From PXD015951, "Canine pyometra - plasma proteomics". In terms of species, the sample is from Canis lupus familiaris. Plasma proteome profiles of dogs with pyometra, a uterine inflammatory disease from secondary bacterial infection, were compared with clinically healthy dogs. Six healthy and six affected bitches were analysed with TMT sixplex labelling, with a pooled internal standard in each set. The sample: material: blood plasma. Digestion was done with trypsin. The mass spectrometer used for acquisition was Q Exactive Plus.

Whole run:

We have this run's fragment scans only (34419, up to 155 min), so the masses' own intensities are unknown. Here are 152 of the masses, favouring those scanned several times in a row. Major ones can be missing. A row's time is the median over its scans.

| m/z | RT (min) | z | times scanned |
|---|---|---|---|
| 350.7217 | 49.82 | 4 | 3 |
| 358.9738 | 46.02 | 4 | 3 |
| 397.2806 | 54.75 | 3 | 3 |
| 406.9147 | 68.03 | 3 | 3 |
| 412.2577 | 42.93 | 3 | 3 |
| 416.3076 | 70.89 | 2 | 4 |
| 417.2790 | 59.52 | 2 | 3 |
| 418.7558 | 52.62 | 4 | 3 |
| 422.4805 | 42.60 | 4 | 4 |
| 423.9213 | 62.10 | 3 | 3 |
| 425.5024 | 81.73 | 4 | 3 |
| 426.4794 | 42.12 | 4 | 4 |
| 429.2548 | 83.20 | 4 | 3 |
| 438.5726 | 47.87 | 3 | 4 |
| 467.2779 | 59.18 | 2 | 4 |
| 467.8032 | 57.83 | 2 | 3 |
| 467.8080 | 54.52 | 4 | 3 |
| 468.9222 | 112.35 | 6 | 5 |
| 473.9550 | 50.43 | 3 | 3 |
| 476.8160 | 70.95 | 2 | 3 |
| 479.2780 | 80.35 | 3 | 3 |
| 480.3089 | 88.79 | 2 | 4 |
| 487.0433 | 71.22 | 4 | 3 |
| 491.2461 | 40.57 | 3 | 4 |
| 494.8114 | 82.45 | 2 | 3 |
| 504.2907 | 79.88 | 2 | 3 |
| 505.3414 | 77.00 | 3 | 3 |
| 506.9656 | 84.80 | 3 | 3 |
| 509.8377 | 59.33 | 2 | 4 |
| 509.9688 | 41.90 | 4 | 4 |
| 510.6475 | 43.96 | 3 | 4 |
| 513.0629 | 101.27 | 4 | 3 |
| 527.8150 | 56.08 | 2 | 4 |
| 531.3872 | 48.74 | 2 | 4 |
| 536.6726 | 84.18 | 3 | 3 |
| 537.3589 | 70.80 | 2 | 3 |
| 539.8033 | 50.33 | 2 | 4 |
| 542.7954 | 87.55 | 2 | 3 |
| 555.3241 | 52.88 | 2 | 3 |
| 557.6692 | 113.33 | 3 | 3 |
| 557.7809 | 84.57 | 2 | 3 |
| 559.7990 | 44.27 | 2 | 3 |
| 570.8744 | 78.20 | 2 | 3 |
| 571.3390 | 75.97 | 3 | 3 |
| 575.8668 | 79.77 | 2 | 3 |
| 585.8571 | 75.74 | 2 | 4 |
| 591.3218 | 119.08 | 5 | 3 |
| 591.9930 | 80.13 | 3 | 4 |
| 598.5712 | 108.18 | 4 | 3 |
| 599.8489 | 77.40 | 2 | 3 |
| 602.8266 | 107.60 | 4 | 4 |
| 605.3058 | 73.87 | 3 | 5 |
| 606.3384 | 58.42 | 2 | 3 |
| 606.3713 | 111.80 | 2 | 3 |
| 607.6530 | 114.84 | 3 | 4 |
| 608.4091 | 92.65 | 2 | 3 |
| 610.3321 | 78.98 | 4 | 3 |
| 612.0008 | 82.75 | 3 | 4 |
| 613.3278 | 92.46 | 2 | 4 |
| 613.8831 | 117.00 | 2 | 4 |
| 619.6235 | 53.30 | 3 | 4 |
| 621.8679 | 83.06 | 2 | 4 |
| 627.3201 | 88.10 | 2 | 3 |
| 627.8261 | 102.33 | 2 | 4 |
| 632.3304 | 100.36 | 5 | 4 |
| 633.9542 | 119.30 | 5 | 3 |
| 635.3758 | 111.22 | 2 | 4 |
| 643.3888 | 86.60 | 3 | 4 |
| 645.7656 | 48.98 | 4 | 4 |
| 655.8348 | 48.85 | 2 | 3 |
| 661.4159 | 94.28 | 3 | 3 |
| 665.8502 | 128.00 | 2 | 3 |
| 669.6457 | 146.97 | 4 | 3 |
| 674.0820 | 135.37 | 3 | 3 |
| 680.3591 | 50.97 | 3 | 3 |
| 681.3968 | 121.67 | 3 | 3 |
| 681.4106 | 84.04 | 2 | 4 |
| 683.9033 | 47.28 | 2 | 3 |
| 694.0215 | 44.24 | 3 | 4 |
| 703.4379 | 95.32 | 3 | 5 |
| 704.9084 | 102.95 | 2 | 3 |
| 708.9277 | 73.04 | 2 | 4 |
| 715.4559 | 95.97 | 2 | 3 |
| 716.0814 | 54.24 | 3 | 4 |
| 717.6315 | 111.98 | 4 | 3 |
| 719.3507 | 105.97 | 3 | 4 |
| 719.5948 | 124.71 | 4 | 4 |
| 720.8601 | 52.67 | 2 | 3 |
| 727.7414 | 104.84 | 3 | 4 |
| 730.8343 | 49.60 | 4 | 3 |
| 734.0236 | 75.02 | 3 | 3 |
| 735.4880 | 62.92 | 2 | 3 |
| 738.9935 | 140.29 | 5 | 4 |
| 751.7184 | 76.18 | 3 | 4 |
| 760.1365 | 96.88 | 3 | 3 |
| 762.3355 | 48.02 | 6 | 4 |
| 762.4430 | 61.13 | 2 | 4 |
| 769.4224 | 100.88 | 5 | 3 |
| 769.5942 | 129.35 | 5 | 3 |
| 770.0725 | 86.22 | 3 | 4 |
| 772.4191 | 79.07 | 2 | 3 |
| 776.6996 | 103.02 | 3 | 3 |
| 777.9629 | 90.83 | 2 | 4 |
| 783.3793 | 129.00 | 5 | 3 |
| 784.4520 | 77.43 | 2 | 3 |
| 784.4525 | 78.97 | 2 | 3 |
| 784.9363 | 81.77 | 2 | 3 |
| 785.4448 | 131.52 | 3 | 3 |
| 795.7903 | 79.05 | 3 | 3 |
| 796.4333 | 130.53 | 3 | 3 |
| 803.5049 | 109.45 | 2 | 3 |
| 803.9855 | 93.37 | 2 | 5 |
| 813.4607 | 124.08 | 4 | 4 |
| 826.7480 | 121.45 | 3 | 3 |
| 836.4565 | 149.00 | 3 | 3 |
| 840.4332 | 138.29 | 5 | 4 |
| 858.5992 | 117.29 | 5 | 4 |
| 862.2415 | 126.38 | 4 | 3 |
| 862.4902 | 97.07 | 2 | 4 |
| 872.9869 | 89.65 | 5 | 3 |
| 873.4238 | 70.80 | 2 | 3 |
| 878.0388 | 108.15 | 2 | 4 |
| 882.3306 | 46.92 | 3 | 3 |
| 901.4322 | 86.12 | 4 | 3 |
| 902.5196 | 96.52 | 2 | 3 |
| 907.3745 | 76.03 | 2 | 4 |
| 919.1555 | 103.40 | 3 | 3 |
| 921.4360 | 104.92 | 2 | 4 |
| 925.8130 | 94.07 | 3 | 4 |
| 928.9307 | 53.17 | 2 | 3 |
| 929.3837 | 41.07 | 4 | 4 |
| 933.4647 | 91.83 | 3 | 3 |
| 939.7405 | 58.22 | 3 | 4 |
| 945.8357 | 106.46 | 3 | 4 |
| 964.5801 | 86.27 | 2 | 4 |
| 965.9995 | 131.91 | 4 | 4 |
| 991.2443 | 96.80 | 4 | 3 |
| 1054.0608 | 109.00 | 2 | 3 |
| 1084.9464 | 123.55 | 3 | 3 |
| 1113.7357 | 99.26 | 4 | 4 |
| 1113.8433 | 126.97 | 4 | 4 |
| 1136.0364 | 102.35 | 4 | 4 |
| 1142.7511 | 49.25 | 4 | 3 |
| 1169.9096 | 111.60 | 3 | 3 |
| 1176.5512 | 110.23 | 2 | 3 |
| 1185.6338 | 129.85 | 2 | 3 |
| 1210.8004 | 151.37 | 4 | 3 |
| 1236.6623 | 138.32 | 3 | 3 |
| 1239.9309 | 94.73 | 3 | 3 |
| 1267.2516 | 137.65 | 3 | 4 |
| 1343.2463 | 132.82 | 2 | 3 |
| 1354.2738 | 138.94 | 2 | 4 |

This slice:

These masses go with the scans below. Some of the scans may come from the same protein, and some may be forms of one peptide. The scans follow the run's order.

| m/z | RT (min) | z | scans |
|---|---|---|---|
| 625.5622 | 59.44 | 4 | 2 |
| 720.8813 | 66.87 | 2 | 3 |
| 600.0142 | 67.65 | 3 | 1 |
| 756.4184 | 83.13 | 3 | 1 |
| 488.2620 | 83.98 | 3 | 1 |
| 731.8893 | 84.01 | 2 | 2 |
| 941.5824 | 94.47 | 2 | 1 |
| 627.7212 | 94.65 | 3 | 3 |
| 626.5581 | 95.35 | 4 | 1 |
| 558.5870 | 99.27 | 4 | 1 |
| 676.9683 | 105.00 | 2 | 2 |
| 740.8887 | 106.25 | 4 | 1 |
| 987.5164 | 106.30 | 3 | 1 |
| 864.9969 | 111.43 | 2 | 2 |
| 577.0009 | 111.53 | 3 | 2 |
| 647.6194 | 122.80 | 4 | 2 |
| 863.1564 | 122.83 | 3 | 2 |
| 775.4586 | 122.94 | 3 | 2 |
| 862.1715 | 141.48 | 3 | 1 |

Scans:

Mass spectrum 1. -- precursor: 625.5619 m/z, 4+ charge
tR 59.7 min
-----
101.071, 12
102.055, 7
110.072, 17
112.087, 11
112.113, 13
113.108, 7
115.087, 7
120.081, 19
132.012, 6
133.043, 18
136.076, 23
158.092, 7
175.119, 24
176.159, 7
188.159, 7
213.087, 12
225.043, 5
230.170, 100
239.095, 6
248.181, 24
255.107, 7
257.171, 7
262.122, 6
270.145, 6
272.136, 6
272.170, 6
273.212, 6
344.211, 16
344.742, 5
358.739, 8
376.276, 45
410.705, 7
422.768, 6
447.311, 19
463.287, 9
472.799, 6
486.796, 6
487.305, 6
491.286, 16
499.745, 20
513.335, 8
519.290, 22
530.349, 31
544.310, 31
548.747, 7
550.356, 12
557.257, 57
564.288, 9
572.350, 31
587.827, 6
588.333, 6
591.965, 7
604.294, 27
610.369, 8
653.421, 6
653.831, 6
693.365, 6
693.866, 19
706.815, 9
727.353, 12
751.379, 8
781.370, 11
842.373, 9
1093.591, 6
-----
Labelled peaks: 175.119 [y1 +R] | 564.288 [y4 +FQN] | 727.353 [y5 +Y] | 842.373 [y6 +D] | 499.745 [y7(2+) +R] | 557.257 [y8(2+) +D] | 706.815 [y11(2+) +SPD] | 358.739 [b2(2+) +[+229.1629]-K[+229.1629]E] | 422.768 [b3(2+) +Q] | 486.796 [b4(2+) +Q] | 544.310 [b5(2+) +D] | 587.827 [b6(2+) +S] | 693.866 [b8(2+) +PD] | 751.379 [b9(2+) +D] | 158.092 [y1-NH3] | 272.136 [y2-NH3] | 548.747 [y8-NH3(2+)] | 101.071 [immonium Q] | 102.055 [immonium E] | 112.087 [immonium R-NH3] | 120.081 [immonium F] | 136.076 [immonium Y] | 230.170 [cleaved tag] | 588.333 [b6(2+) 13C]
Rank 1: [+229.1629]-K[+229.1629]EQQDSPDDRDYFQNR
How sure: near certain, 99%
Next best: none
Source protein: Serpin family F member 2 (SERPINF2, A0A8I3P3Z6)

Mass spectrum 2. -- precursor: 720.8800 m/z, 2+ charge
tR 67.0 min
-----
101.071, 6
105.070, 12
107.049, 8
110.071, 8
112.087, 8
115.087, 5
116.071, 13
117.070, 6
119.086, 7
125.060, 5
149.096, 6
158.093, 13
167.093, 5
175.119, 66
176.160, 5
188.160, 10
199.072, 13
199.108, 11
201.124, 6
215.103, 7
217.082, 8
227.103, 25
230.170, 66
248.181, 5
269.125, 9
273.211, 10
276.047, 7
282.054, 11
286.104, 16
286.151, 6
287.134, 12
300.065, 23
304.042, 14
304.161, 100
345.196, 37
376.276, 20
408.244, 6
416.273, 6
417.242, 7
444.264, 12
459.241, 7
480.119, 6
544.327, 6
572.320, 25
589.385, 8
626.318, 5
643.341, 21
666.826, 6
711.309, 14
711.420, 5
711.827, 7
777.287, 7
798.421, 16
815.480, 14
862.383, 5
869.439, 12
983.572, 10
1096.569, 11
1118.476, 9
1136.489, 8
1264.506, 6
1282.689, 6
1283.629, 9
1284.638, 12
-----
Labelled peaks: no ion series assigned
Rank 1: unassigned

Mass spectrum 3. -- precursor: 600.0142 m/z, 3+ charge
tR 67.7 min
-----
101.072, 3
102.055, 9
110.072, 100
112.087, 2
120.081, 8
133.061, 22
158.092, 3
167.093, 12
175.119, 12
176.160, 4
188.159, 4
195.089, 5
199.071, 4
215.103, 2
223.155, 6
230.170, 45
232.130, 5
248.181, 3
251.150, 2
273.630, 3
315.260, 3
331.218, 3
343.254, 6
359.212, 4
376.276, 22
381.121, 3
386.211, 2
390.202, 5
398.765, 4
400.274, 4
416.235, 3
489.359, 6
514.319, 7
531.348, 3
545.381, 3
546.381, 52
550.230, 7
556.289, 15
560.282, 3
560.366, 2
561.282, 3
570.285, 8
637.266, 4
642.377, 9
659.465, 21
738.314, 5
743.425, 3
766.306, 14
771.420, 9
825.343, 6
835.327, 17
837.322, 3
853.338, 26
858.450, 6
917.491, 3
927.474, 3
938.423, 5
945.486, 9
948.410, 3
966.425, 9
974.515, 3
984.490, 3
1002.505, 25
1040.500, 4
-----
Labelled peaks: 376.276 [y1 +K[+229.1629]] | 489.359 [y2 +L] | 546.381 [y3 +G] | 659.465 [y4 +I] | 398.765 [y5(2+) +H] | 343.254 [b1 +[+229.1629]-L] | 400.274 [b2 +G] | 514.319 [b3 +N] | 642.377 [b4 +Q] | 771.420 [b5 +E] | 858.450 [b6 +S] | 945.486 [b7 +S] | 1002.505 [b8 +G] | 570.285 [b9(2+) +H] | 927.474 [b7-H2O] | 984.490 [b8-H2O] | 561.282 [b9-H2O(2+)] | 315.260 [a1] | 743.425 [a5] | 917.491 [a7] | 974.515 [a8] | 167.093 [int(GH-CO)] | 195.089 [int(GH)] | 223.155 [int(HI-CO)] | 251.150 [int(HI)] | 101.072 [immonium Q] | 102.055 [immonium E] | 110.072 [immonium H] | 230.170 [cleaved tag]
Rank 1: [+229.1629]-LGNQESSGHIGLK[+229.1629]
How sure: near certain, 99%
Next best: none
Source protein: Serpin family F member 2 (SERPINF2, A0A8I3P3Z6)

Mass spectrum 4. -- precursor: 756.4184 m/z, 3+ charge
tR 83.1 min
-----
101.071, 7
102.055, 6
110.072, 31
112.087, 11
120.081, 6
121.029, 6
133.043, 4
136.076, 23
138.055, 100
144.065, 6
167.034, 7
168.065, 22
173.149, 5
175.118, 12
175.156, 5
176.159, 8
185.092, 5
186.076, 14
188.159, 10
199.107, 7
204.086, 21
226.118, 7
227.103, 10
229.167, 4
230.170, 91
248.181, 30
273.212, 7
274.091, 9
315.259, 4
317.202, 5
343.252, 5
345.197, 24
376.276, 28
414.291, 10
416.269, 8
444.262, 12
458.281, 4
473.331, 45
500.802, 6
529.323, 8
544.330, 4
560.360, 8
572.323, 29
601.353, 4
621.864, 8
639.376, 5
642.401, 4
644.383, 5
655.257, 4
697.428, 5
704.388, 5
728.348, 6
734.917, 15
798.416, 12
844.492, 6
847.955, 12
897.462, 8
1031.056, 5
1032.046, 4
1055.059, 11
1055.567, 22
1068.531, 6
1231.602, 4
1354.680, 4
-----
Labelled peaks: 376.276 [y1 +K[+229.1629]] | 473.331 [y2 +P] | 560.360 [y3 +S] | 697.428 [y4 +H] | 343.252 [b1 +[+229.1629]-L] | 414.291 [b2 +A] | 1068.531 [b8] | 1231.602 [b9 +Y] | 897.462 [b14(2+)] | 315.259 [a1] | 655.257 [int(PPSEED)] | 101.071 [immonium Q] | 102.055 [immonium E] | 110.072 [immonium H] | 136.076 [immonium Y] | 230.170 [cleaved tag]
Rank 1: [+229.1629]-LAPPSEEDYPQLHSPK[+229.1629] isolated at M+1
How sure: very likely, 90%
Next best: none
Source protein: Serpin family F member 2 (SERPINF2, A0A8I3P3Z6)

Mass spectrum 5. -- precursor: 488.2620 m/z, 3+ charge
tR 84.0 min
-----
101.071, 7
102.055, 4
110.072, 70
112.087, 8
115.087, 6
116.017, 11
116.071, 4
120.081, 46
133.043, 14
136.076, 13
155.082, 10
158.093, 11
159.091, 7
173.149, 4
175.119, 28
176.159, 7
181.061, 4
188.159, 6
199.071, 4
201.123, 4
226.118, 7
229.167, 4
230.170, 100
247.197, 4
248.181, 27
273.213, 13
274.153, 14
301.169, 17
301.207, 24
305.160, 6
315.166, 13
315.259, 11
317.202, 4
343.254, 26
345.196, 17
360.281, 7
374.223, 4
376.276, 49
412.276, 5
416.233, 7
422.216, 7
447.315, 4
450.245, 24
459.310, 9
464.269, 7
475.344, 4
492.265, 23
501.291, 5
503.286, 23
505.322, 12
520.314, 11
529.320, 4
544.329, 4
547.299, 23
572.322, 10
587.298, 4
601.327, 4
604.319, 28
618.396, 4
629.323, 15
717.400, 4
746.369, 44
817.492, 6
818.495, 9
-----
Labelled peaks: 175.119 [y1 +R] | 450.245 [y4 +GAF] | 547.299 [y5 +P] | 274.153 [y5(2+)] | 604.319 [y6 +G] | 717.400 [y7 +L] | 343.254 [b1 +[+229.1629]-L] | 503.286 [b2 +C[+57.0215]] | 746.369 [b4 +QD] | 158.093 [y1-NH3] | 305.160 [y2-NH3] | 587.298 [y6-NH3] | 315.259 [a1] | 226.118 [int(PGA)] | 101.071 [immonium Q] | 112.087 [immonium R-NH3] | 120.081 [immonium F] | 133.043 [immonium C(cam)] | 230.170 [cleaved tag]
Rank 1: [+229.1629]-LC[+57.0215]QDLGPGAFR
How sure: near certain, 99%
Next best: none
Source protein: Serpin family F member 2 (SERPINF2, A0A8I3P3Z6)

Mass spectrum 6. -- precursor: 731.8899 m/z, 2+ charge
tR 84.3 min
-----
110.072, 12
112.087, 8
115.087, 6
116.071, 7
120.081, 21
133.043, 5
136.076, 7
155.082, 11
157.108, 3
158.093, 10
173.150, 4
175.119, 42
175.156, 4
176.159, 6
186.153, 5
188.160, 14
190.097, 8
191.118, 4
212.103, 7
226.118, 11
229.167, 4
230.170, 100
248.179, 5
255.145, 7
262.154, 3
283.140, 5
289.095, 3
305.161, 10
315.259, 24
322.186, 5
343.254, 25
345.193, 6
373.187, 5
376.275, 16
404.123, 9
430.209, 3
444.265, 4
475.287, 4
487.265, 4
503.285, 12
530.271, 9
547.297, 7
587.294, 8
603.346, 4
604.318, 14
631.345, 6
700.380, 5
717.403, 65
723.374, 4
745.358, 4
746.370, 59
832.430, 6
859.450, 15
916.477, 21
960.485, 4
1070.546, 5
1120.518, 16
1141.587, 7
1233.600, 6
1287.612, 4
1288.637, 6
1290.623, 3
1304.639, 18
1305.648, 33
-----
The same neutral mass as scan 5, at another charge and at about the same time. Shared peaks include that scan's b1, b2, b4, y1, y5, y6 and y7.
Labelled peaks: 175.119 [y1 +R] | 322.186 [y2 +F] | 547.297 [y5 +PGA] | 604.318 [y6 +G] | 717.403 [y7 +L] | 832.430 [y8 +D] | 960.485 [y9 +Q] | 1120.518 [y10 +C[+57.0215]] | 343.254 [b1 +[+229.1629]-L] | 503.285 [b2 +C[+57.0215]] | 631.345 [b3 +Q] | 746.370 [b4 +D] | 859.450 [b5 +L] | 916.477 [b6 +G] | 1070.546 [b8 +PG] | 1141.587 [b9 +A] | 157.108 [y1-H2O] | 158.093 [y1-NH3] | 305.161 [y2-NH3] | 530.271 [y5-NH3] | 587.294 [y6-NH3] | 700.380 [y7-NH3] | 315.259 [a1] | 475.287 [a2] | 603.346 [a3] | 723.374 [p-NH3(2+)] | 155.082 [int(GP)] | 212.103 [int(GPG)] | 226.118 [int(PGA)] | 283.140 [int(GPGA)] | 289.095 [int(C[+57.0215]Q)] | 373.187 [int(PGAF)] | 404.123 [int(C[+57.0215]QD)] | 112.087 [immonium R-NH3] | 120.081 [immonium F] | 133.043 [immonium C(cam)] | 230.170 [cleaved tag]
Rank 1: [+229.1629]-LC[+57.0215]QDLGPGAFR
How sure: near certain, 99%
Next best: none
Source protein: Serpin family F member 2 (SERPINF2, A0A8I3P3Z6)

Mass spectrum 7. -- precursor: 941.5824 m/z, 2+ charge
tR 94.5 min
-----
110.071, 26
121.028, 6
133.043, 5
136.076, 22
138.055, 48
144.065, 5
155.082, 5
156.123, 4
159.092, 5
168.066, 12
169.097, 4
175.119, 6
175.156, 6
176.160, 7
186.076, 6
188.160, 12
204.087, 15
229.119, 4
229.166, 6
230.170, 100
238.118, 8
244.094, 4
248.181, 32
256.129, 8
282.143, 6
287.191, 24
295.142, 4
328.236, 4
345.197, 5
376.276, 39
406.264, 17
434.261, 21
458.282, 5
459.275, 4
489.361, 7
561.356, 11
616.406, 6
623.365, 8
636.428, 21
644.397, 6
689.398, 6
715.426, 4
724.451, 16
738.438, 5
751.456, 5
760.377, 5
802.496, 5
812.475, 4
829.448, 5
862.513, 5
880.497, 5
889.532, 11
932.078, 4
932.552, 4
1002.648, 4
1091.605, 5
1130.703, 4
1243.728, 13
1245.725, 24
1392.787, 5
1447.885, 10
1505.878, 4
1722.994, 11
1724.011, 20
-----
Labelled peaks: 376.276 [y1 +K[+229.1629]] | 489.361 [y2 +L] | 636.428 [y3 +F] | 751.456 [y4 +D] | 880.497 [y5 +E] | 1447.885 [y8 +PIK[+229.1629]] | 724.451 [y8(2+)] | 287.191 [b1 +[+229.1629]-G] | 434.261 [b2 +F] | 644.397 [b4 +PI] | 1130.703 [b6 +K[+229.1629]E] | 1245.725 [b7 +D] | 623.365 [b7(2+)] | 1392.787 [b8 +F] | 1505.878 [b9 +L] | 406.264 [a2] | 616.406 [a4] | 932.078 [p-H2O(2+)] | 812.475 [int(PIK[+229.1629]ED)] | 230.170 [cleaved tag]
Rank 1: [+229.1629]-GFPIK[+229.1629]EDFLK[+229.1629] isolated at M+1
How sure: near certain, 99%
Next best: none
Source protein: Serpin family F member 2 (SERPINF2, A0A8I3P3Z6)

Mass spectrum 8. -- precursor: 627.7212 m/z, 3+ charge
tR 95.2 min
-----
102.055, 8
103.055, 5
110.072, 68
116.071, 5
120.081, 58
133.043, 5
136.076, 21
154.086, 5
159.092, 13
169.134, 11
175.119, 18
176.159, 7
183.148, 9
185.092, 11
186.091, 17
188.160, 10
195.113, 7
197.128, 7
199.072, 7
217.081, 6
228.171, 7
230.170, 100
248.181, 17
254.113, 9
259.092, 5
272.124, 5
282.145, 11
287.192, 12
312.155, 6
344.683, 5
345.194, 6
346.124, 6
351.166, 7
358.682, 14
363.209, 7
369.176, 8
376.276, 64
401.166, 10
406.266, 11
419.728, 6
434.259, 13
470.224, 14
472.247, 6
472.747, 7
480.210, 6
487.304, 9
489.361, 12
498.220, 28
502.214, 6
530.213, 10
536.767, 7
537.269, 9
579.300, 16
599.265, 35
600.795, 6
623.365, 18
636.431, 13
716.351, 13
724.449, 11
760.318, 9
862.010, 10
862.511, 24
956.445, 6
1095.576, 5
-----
Labelled peaks: 376.276 [y1 +K[+229.1629]] | 489.361 [y2 +L] | 636.431 [y3 +F] | 724.449 [y8(2+)] | 287.192 [b1 +[+229.1629]-G] | 434.259 [b2 +F] | 623.365 [b7(2+)] | 406.266 [a2] | 102.055 [immonium E] | 120.081 [immonium F] | 230.170 [cleaved tag]
Rank 1: [+229.1629]-GFPIK[+229.1629]EDFLK[+229.1629]
How sure: near certain, 99%
Next best: none
Source protein: Serpin family F member 2 (SERPINF2, A0A8I3P3Z6)

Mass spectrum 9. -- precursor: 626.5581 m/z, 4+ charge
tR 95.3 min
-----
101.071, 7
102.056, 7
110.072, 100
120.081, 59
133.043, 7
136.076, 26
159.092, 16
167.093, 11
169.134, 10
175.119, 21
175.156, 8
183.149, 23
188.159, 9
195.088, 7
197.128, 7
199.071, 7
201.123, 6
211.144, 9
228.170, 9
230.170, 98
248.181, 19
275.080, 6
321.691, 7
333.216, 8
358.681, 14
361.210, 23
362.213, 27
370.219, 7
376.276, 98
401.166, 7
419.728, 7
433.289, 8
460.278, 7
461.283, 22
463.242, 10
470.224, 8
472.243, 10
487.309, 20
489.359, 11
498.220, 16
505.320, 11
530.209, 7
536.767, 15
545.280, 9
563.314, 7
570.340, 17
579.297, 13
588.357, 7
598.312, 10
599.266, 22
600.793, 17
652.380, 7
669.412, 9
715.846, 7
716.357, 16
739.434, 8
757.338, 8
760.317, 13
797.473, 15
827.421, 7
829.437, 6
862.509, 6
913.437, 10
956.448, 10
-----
Labelled peaks: 175.119 [y1 +R] | 760.317 [y6] | 956.448 [y8 +PV] | 579.297 [b3 +[+229.1629]-DSF] | 716.357 [b4 +H] | 358.681 [b4(2+)] | 829.437 [b5 +L] | 472.243 [b6(2+) +N] | 536.767 [b7(2+) +E] | 600.793 [b8(2+) +Q] | 463.242 [b6-H2O(2+)] | 715.846 [b10-H2O(2+)] | 101.071 [immonium Q] | 102.056 [immonium E] | 110.072 [immonium H] | 120.081 [immonium F] | 230.170 [cleaved tag]
Rank 1: [+229.1629]-DSFHLNEQFTVPVDMMHAR
How sure: near certain, 99%
Next best: none
Source protein: Serpin family F member 2 (SERPINF2, A0A8I3P3Z6)

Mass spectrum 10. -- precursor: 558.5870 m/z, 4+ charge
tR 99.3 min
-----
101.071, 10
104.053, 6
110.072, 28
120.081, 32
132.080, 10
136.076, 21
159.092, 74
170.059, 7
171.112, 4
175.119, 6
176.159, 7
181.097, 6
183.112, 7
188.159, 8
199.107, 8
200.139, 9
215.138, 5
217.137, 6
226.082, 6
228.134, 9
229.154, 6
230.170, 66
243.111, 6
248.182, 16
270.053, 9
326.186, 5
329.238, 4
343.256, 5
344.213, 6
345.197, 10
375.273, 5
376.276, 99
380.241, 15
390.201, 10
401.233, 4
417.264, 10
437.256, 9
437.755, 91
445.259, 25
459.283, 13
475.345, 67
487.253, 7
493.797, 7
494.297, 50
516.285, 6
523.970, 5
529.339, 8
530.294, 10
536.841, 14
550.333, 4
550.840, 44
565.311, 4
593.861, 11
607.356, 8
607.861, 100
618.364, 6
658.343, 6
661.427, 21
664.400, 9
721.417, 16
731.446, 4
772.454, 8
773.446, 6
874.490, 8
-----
Labelled peaks: 376.276 [y1 +K[+229.1629]] | 475.345 [y2 +V] | 661.427 [y3 +W] | 380.241 [b3(2+) +[+229.1629]-K[+229.1629]GD] | 437.755 [b4(2+) +D] | 494.297 [b5(2+) +L] | 550.840 [b6(2+) +L] | 607.861 [b7(2+) +N] | 664.400 [b8(2+) +I] | 772.454 [y4-NH3] | 200.139 [int(LN-CO)] | 228.134 [int(LN)] | 243.111 [int(NQ)] | 101.071 [immonium Q] | 159.092 [immonium W] | 230.170 [cleaved tag]
Rank 1: [+229.1629]-K[+229.1629]GDDLLNINQWVK[+229.1629] isolated at M+1
How sure: near certain, 99%
Next best: none
Source protein: Serpin family F member 2 (SERPINF2, A0A8I3P3Z6)

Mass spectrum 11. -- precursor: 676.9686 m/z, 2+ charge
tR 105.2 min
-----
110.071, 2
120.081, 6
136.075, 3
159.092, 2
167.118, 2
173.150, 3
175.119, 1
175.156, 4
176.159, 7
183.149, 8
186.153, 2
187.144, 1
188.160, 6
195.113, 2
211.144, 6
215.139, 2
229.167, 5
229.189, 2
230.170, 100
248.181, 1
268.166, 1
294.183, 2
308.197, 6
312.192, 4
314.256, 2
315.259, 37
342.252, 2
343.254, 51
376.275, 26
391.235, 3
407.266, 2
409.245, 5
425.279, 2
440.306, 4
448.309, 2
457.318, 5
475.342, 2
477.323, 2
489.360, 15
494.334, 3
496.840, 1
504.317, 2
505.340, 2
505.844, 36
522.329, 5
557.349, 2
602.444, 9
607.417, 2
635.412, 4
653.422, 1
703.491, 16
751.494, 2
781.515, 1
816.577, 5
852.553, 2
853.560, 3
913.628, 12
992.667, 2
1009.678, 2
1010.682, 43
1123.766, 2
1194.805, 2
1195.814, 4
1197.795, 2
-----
Labelled peaks: 376.275 [y1 +K[+229.1629]] | 489.360 [y2 +L] | 602.444 [y3 +L] | 703.491 [y4 +T] | 816.577 [y5 +L] | 913.628 [y6 +P] | 457.318 [y6(2+)] | 1010.682 [y7 +P] | 505.844 [y7(2+)] | 343.254 [b1 +[+229.1629]-L] | 440.306 [b2 +P] | 751.494 [b5 +PLT] | 448.309 [y6-H2O(2+)] | 992.667 [y7-H2O] | 496.840 [y7-H2O(2+)] | 315.259 [a1] | 167.118 [int(PP-CO)] | 183.149 [int(PL-CO)] | 187.144 [int(LT-CO)] | 195.113 [int(PP)] | 211.144 [int(PL)] | 215.139 [int(LT)] | 294.183 [int(PLT-H2O)] | 308.197 [int(PPL)] | 312.192 [int(PLT)] | 409.245 [int(PPLT)] | 425.279 [int(PLTL)] | 522.329 [int(PPLTL)] | 635.412 [int(PPLTLL)] | 230.170 [cleaved tag]
Rank 1: [+229.1629]-LPPLTLLK[+229.1629]
How sure: near certain, 99%
Next best: none
Source protein: Serpin family F member 2 (SERPINF2, A0A8I3P3Z6)

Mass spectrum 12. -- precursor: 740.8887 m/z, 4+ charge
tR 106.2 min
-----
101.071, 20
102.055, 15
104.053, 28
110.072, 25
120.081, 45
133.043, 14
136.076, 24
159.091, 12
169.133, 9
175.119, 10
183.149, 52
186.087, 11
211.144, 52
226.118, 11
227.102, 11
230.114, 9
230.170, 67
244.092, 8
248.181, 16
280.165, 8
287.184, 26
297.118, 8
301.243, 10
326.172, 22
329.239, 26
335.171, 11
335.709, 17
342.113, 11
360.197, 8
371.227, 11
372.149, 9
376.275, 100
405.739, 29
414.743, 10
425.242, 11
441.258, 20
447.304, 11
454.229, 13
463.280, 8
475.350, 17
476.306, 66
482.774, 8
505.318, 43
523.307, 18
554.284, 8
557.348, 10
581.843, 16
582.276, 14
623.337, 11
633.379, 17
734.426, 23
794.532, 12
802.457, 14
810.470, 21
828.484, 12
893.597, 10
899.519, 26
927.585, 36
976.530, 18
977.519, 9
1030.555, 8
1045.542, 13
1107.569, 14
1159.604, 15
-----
Labelled peaks: 376.275 [y1 +K[+229.1629]] | 505.318 [y2 +E] | 633.379 [y3 +Q] | 734.426 [y4 +T] | 976.530 [y7 +GGQ] | 1107.569 [y8 +M] | 554.284 [y8(2+)] | 329.239 [b1 +[+229.1629]-V] | 476.306 [b2 +F] | 828.484 [b6] | 899.519 [b7 +A] | 1030.555 [b8 +M] | 1159.604 [b9 +E] | 810.470 [b6-H2O] | 301.243 [a1] | 230.114 [int(ASA)] | 326.172 [int(PLD)] | 372.149 [int(DQQ)] | 454.229 [int(PLDQ)] | 101.071 [immonium Q] | 102.055 [immonium E] | 104.053 [immonium M] | 120.081 [immonium F] | 230.170 [cleaved tag]
Rank 1: [+229.1629]-VFPPASAMEPLDQQLMGGQTQEK[+229.1629]
How sure: near certain, 99%
Next best: none
Source protein: Serpin family F member 2 (SERPINF2, A0A8I3P3Z6)

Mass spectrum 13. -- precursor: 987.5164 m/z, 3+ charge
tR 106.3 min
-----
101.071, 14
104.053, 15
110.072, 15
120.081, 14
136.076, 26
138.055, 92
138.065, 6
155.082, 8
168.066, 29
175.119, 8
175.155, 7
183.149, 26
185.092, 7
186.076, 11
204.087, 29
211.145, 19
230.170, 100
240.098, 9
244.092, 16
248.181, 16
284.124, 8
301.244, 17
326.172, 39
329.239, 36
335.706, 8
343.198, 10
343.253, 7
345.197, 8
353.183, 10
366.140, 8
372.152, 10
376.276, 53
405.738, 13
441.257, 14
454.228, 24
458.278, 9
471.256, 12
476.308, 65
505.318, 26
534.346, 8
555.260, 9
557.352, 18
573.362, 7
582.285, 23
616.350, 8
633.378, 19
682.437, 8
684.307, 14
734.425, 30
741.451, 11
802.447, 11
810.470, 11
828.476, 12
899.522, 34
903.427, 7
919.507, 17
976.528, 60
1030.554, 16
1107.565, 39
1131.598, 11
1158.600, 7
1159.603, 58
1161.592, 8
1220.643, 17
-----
Same neutral mass as scan 12, at another charge and at about the same time. The peaks in common include scan 12's b8, b9, y1, y2, y3, y4, y7 and y8.
Labelled peaks: 376.276 [y1 +K[+229.1629]] | 505.318 [y2 +E] | 633.378 [y3 +Q] | 734.425 [y4 +T] | 919.507 [y6 +GQ] | 976.528 [y7 +G] | 1107.565 [y8 +M] | 1220.643 [y9 +L] | 329.239 [b1 +[+229.1629]-V] | 476.308 [b2 +F] | 573.362 [b3 +P] | 741.451 [b5 +PA] | 828.476 [b6 +S] | 899.522 [b7 +A] | 1030.554 [b8 +M] | 1159.603 [b9 +E] | 616.350 [y3-NH3] | 810.470 [b6-H2O] | 301.244 [a1] | 183.149 [int(PL-CO)] | 211.145 [int(PL)] | 244.092 [int(DQ)] | 326.172 [int(PLD)] | 353.183 [int(PPAS)] | 372.152 [int(DQQ)] | 454.228 [int(PLDQ)] | 555.260 [int(PPASAM)] | 582.285 [int(PLDQQ)] | 101.071 [immonium Q] | 104.053 [immonium M] | 120.081 [immonium F] | 230.170 [cleaved tag]
Rank 1: [+229.1629]-VFPPASAMEPLDQQLMGGQTQEK[+229.1629]
How sure: near certain, 99%
Next best: none
Source protein: Serpin family F member 2 (SERPINF2, A0A8I3P3Z6)

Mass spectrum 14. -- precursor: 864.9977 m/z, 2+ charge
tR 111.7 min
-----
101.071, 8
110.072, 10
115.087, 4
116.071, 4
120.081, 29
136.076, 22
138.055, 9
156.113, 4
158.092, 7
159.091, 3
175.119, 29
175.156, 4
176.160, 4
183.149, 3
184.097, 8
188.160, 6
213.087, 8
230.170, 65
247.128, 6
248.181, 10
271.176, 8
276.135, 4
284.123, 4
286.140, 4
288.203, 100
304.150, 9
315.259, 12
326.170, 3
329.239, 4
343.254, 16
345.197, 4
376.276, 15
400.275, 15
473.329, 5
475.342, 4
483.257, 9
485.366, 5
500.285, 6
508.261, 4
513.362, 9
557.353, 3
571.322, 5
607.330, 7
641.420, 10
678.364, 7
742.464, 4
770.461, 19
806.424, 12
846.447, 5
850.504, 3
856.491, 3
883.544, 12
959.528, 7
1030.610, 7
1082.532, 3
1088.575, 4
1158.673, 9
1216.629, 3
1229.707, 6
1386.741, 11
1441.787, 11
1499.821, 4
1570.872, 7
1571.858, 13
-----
Labelled peaks: 175.119 [y1 +R] | 288.203 [y2 +L] | 500.285 [y4 +PD] | 571.322 [y5 +A] | 846.447 [y7 +FQ] | 959.528 [y8 +L] | 1088.575 [y9 +E] | 1216.629 [y10 +Q] | 1386.741 [y12 +GL] | 343.254 [b1 +[+229.1629]-L] | 400.275 [b2 +G] | 513.362 [b3 +L] | 641.420 [b4 +Q] | 770.461 [b5 +E] | 883.544 [b6 +L] | 1030.610 [b7 +F] | 1158.673 [b8 +Q] | 1229.707 [b9 +A] | 1441.787 [b11 +PD] | 158.092 [y1-NH3] | 271.176 [y2-NH3] | 483.257 [y4-NH3] | 315.259 [a1] | 485.366 [a3] | 742.464 [a5] | 856.491 [p-NH3(2+)] | 213.087 [int(PD)] | 276.135 [int(FQ)] | 284.123 [int(APD)] | 326.170 [int(PDL)] | 101.071 [immonium Q] | 120.081 [immonium F] | 230.170 [cleaved tag]
Rank 1: [+229.1629]-LGLQELFQAPDLR
How sure: near certain, 99%
Next best: none
Source protein: Serpin family F member 2 (SERPINF2, A0A8I3P3Z6)

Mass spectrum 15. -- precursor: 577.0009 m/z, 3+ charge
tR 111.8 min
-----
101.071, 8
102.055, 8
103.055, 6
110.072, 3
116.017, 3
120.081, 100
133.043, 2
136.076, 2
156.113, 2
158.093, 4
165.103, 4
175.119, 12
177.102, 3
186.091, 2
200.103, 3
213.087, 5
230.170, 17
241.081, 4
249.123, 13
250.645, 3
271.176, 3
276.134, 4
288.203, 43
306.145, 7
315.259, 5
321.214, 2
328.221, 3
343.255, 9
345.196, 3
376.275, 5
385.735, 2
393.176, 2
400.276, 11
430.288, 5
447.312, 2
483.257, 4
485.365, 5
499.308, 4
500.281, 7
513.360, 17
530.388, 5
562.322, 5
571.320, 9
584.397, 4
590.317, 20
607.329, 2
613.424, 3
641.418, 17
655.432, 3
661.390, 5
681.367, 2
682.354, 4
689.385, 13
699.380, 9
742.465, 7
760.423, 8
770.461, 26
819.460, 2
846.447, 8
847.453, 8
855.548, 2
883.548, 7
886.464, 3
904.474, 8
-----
Same neutral mass as scan 14, at another charge and at about the same time. The peaks in common include scan 14's b4, b5, b6, y1, y2, y4, y5 and y7.
Labelled peaks: 175.119 [y1 +R] | 288.203 [y2 +L] | 500.281 [y4 +PD] | 250.645 [y4(2+)] | 571.320 [y5 +A] | 699.380 [y6 +Q] | 846.447 [y7 +F] | 343.255 [b1 +[+229.1629]-L] | 400.276 [b2 +G] | 513.360 [b3 +L] | 641.418 [b4 +Q] | 770.461 [b5 +E] | 883.548 [b6 +L] | 158.093 [y1-NH3] | 271.176 [y2-NH3] | 483.257 [y4-NH3] | 681.367 [y6-H2O] | 682.354 [y6-NH3] | 315.259 [a1] | 485.365 [a3] | 613.424 [a4] | 742.465 [a5] | 855.548 [a6] | 200.103 [int(QA)] | 213.087 [int(PD)] | 276.134 [int(FQ)] | 101.071 [immonium Q] | 102.055 [immonium E] | 120.081 [immonium F] | 230.170 [cleaved tag] | 847.453 [y7 13C]
Rank 1: [+229.1629]-LGLQELFQAPDLR
How sure: near certain, 99%
Next best: none
Source protein: Serpin family F member 2 (SERPINF2, A0A8I3P3Z6)

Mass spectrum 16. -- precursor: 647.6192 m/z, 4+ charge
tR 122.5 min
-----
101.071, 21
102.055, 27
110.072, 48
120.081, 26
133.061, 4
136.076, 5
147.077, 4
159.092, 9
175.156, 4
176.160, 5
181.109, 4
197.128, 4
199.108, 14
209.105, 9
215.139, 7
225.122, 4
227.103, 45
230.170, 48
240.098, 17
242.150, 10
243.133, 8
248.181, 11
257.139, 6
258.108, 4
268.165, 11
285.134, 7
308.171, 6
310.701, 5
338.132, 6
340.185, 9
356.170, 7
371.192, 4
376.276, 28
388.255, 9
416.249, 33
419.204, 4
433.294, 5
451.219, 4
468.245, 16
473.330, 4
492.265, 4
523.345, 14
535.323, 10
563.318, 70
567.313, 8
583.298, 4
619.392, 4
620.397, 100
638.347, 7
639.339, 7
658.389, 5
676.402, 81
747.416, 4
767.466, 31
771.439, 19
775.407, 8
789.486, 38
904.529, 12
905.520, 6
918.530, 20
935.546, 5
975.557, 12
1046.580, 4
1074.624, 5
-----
Labelled peaks: 376.276 [y1 +K[+229.1629]] | 523.345 [y2 +F] | 620.397 [y3 +P] | 310.701 [y3(2+)] | 767.466 [y4 +F] | 904.529 [y5 +H] | 975.557 [y6 +A] | 1074.624 [y7 +V] | 658.389 [y9(2+) +IQ] | 771.439 [y11(2+) +PE] | 416.249 [b1 +[+229.1629]-W] | 563.318 [b2 +F] | 676.402 [b3 +L] | 789.486 [b4 +L] | 918.530 [b5 +E] | 1046.580 [b6 +Q] | 388.255 [a1] | 535.323 [a2] | 181.109 [int(AH-CO)] | 199.108 [int(PE-CO)] | 209.105 [int(AH)] | 215.139 [int(LE-CO)] | 225.122 [int(LE-H2O)] | 227.103 [int(PE)] | 240.098 [int(EQ-H2O)] | 242.150 [int(IQ)] | 243.133 [int(LE)] | 257.139 [int(HF-CO)] | 258.108 [int(EQ)] | 285.134 [int(HF)] | 308.171 [int(VAH)] | 340.185 [int(PEI)] | 356.170 [int(AHF)] | 371.192 [int(LEQ)] | 468.245 [int(LEQP)] | 567.313 [int(PEIQV)] | 638.347 [int(PEIQVA)] | 101.071 [immonium Q] | 102.055 [immonium E] | 110.072 [immonium H] | 120.081 [immonium F] | 159.092 [immonium W] | 230.170 [cleaved tag]
Rank 1: [+229.1629]-WFLLEQPEIQVAHFPFK[+229.1629]
How sure: near certain, 99%
Next best: none
Source protein: Serpin family F member 2 (SERPINF2, A0A8I3P3Z6)

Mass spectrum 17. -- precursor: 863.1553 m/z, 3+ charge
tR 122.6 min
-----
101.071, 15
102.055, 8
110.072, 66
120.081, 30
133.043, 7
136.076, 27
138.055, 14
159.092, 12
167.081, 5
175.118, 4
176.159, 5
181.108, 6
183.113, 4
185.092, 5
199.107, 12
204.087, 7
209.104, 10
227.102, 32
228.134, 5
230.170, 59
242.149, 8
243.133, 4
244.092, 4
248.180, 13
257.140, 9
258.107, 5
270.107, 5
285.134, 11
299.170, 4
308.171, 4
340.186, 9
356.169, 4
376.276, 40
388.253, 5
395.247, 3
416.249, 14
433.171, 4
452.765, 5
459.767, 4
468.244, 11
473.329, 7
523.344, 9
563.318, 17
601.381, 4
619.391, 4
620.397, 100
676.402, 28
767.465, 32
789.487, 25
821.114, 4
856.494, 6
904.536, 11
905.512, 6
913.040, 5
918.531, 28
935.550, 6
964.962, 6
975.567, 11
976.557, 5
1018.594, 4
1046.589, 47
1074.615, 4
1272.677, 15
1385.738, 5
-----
Same neutral mass as scan 16, in a different charge state and at about the same time. Shared peaks include scan 16's b4, b5, b6, y1, y2, y3, y4 and y6.
Labelled peaks: 376.276 [y1 +K[+229.1629]] | 523.344 [y2 +F] | 620.397 [y3 +P] | 767.465 [y4 +F] | 452.765 [y5(2+) +H] | 975.567 [y6 +A] | 416.249 [b1 +[+229.1629]-W] | 563.318 [b2 +F] | 676.402 [b3 +L] | 789.487 [b4 +L] | 918.531 [b5 +E] | 1046.589 [b6 +Q] | 1272.677 [b8 +PE] | 388.253 [a1] | 1018.594 [a6] | 181.108 [int(AH-CO)] | 199.107 [int(PE-CO)] | 209.104 [int(AH)] | 227.102 [int(PE)] | 228.134 [int(QV)] | 242.149 [int(IQ)] | 243.133 [int(LE)] | 257.140 [int(HF-CO)] | 258.107 [int(EQ)] | 285.134 [int(HF)] | 299.170 [int(QVA)] | 308.171 [int(VAH)] | 340.186 [int(PEI)] | 356.169 [int(AHF)] | 468.244 [int(LEQP)] | 101.071 [immonium Q] | 102.055 [immonium E] | 110.072 [immonium H] | 120.081 [immonium F] | 159.092 [immonium W] | 230.170 [cleaved tag]
Rank 1: [+229.1629]-WFLLEQPEIQVAHFPFK[+229.1629]
How sure: near certain, 99%
Next best: none
Source protein: Serpin family F member 2 (SERPINF2, A0A8I3P3Z6)

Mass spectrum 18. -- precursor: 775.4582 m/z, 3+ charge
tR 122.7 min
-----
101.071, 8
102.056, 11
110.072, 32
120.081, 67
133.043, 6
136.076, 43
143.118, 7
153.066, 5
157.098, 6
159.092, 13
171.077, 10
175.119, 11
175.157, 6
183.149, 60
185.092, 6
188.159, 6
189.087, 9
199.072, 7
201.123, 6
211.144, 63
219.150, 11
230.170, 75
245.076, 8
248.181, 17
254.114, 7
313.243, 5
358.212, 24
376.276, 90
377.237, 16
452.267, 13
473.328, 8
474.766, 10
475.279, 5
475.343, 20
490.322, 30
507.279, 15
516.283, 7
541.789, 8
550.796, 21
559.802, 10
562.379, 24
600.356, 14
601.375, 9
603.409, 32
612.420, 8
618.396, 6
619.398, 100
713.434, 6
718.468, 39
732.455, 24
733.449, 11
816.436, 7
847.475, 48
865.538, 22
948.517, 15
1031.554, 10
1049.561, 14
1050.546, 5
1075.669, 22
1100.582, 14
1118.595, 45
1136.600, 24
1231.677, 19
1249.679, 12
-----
Labelled peaks: 376.276 [y1 +K[+229.1629]] | 475.343 [y2 +V] | 562.379 [y3 +S] | 619.398 [y4 +G] | 718.468 [y5 +V] | 865.538 [y6 +F] | 1075.669 [y8 +PL] | 377.237 [b1 +[+229.1629]-F] | 490.322 [b2 +I] | 603.409 [b3 +L] | 732.455 [b4 +E] | 847.475 [b5 +D] | 948.517 [b6 +T] | 1049.561 [b7 +T] | 1136.600 [b8 +S] | 1249.679 [b9 +L] | 1031.554 [b7-H2O] | 1118.595 [b8-H2O] | 1231.677 [b9-H2O] | 157.098 [int(VG)] | 171.077 [int(TS-H2O)] | 183.149 [int(LP-CO)] | 189.087 [int(TS)] | 201.123 [int(SL)] | 211.144 [int(LP)] | 245.076 [int(ED)] | 358.212 [int(PLF)] | 102.056 [immonium E] | 120.081 [immonium F] | 230.170 [cleaved tag]
Rank 1: [+229.1629]-FILEDTTSLPLFVGSVK[+229.1629]
How sure: near certain, 99%
Next best: none
Source protein: Serpin family F member 2 (SERPINF2, A0A8I3P3Z6)

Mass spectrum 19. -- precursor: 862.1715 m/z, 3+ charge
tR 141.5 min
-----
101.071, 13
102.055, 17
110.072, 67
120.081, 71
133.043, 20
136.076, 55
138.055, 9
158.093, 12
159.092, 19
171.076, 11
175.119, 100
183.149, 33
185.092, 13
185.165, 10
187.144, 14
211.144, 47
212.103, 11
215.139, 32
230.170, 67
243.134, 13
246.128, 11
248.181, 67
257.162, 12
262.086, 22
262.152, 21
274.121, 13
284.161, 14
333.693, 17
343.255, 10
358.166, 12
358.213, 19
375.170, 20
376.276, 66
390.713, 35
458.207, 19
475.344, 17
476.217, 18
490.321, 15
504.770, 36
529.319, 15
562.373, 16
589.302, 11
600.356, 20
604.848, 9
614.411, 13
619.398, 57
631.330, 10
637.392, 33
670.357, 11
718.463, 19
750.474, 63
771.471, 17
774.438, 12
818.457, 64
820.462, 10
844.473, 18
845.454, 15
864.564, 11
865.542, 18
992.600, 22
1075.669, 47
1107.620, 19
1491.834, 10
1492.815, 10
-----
Compared with scan 18, this peptide measures about 260.14 Da heavier. Shared peaks include that scan's y1, y2, y3, y4, y5, y6 and y8. Shifted by that mass: scan 18's b1 to 637.392 (b3 here), b2 to 750.474 (b4 here), b4 to 992.600 (b6 here), b5 to 1107.620 (b7 here).
Labelled peaks: 376.276 [y1 +K[+229.1629]] | 475.344 [y2 +V] | 562.373 [y3 +S] | 619.398 [y4 +G] | 718.463 [y5 +V] | 865.542 [y6 +F] | 1075.669 [y8 +PL] | 343.255 [b1 +[+229.1629]-L] | 490.321 [b2 +F] | 637.392 [b3 +F] | 750.474 [b4 +I] | 992.600 [b6 +LE] | 1107.620 [b7 +D] | 1491.834 [b11-H2O] | 358.213 [int(PLF)] | 102.055 [immonium E] | 120.081 [immonium F] | 230.170 [cleaved tag]
Rank 1: [+229.1629]-LFFILEDTTSLPLFVGSVK[+229.1629]
How sure: near certain, 99%
Next best: none
Source protein: Serpin family F member 2 (SERPINF2, A0A8I3P3Z6)

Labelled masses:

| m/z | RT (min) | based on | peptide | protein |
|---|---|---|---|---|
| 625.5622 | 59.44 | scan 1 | [+229.1629]-K[+229.1629]EQQDSPDDRDYFQNR | SERPINF2 |
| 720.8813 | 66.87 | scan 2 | unknown | - |
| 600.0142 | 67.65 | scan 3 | [+229.1629]-LGNQESSGHIGLK[+229.1629] | SERPINF2 |
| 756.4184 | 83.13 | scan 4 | [+229.1629]-LAPPSEEDYPQLHSPK[+229.1629] isolated at M+1 | SERPINF2 |
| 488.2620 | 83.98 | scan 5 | [+229.1629]-LC[+57.0215]QDLGPGAFR | SERPINF2 |
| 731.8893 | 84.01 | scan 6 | [+229.1629]-LC[+57.0215]QDLGPGAFR | SERPINF2 |
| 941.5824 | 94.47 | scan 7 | [+229.1629]-GFPIK[+229.1629]EDFLK[+229.1629] isolated at M+1 | SERPINF2 |
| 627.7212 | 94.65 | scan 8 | [+229.1629]-GFPIK[+229.1629]EDFLK[+229.1629] | SERPINF2 |
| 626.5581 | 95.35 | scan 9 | [+229.1629]-DSFHLNEQFTVPVDMMHAR | SERPINF2 |
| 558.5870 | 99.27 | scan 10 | [+229.1629]-K[+229.1629]GDDLLNINQWVK[+229.1629] isolated at M+1 | SERPINF2 |
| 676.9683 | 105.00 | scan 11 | [+229.1629]-LPPLTLLK[+229.1629] | SERPINF2 |
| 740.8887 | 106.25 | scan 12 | [+229.1629]-VFPPASAMEPLDQQLMGGQTQEK[+229.1629] | SERPINF2 |
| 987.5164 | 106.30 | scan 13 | [+229.1629]-VFPPASAMEPLDQQLMGGQTQEK[+229.1629] | SERPINF2 |
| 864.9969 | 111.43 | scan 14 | [+229.1629]-LGLQELFQAPDLR | SERPINF2 |
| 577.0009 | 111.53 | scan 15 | [+229.1629]-LGLQELFQAPDLR | SERPINF2 |
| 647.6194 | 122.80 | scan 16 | [+229.1629]-WFLLEQPEIQVAHFPFK[+229.1629] | SERPINF2 |
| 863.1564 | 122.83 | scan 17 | [+229.1629]-WFLLEQPEIQVAHFPFK[+229.1629] | SERPINF2 |
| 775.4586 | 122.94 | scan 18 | [+229.1629]-FILEDTTSLPLFVGSVK[+229.1629] | SERPINF2 |
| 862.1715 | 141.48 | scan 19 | [+229.1629]-LFFILEDTTSLPLFVGSVK[+229.1629] | SERPINF2 |

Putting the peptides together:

- Scans 1, 3, 4, 5, 6, 7, 8, 9, 10, 11, 12, 13, 14, 15, 16, 17, 18 and 19: 13 peptides of Serpin family F member 2 (SERPINF2, A0A8I3P3Z6). These scans cover residues 85-128, 215-225, 235-244, 261-273, 317-335, 341-357, 418-430, 480-498, 509-524 and 540-555 of its 555 residues.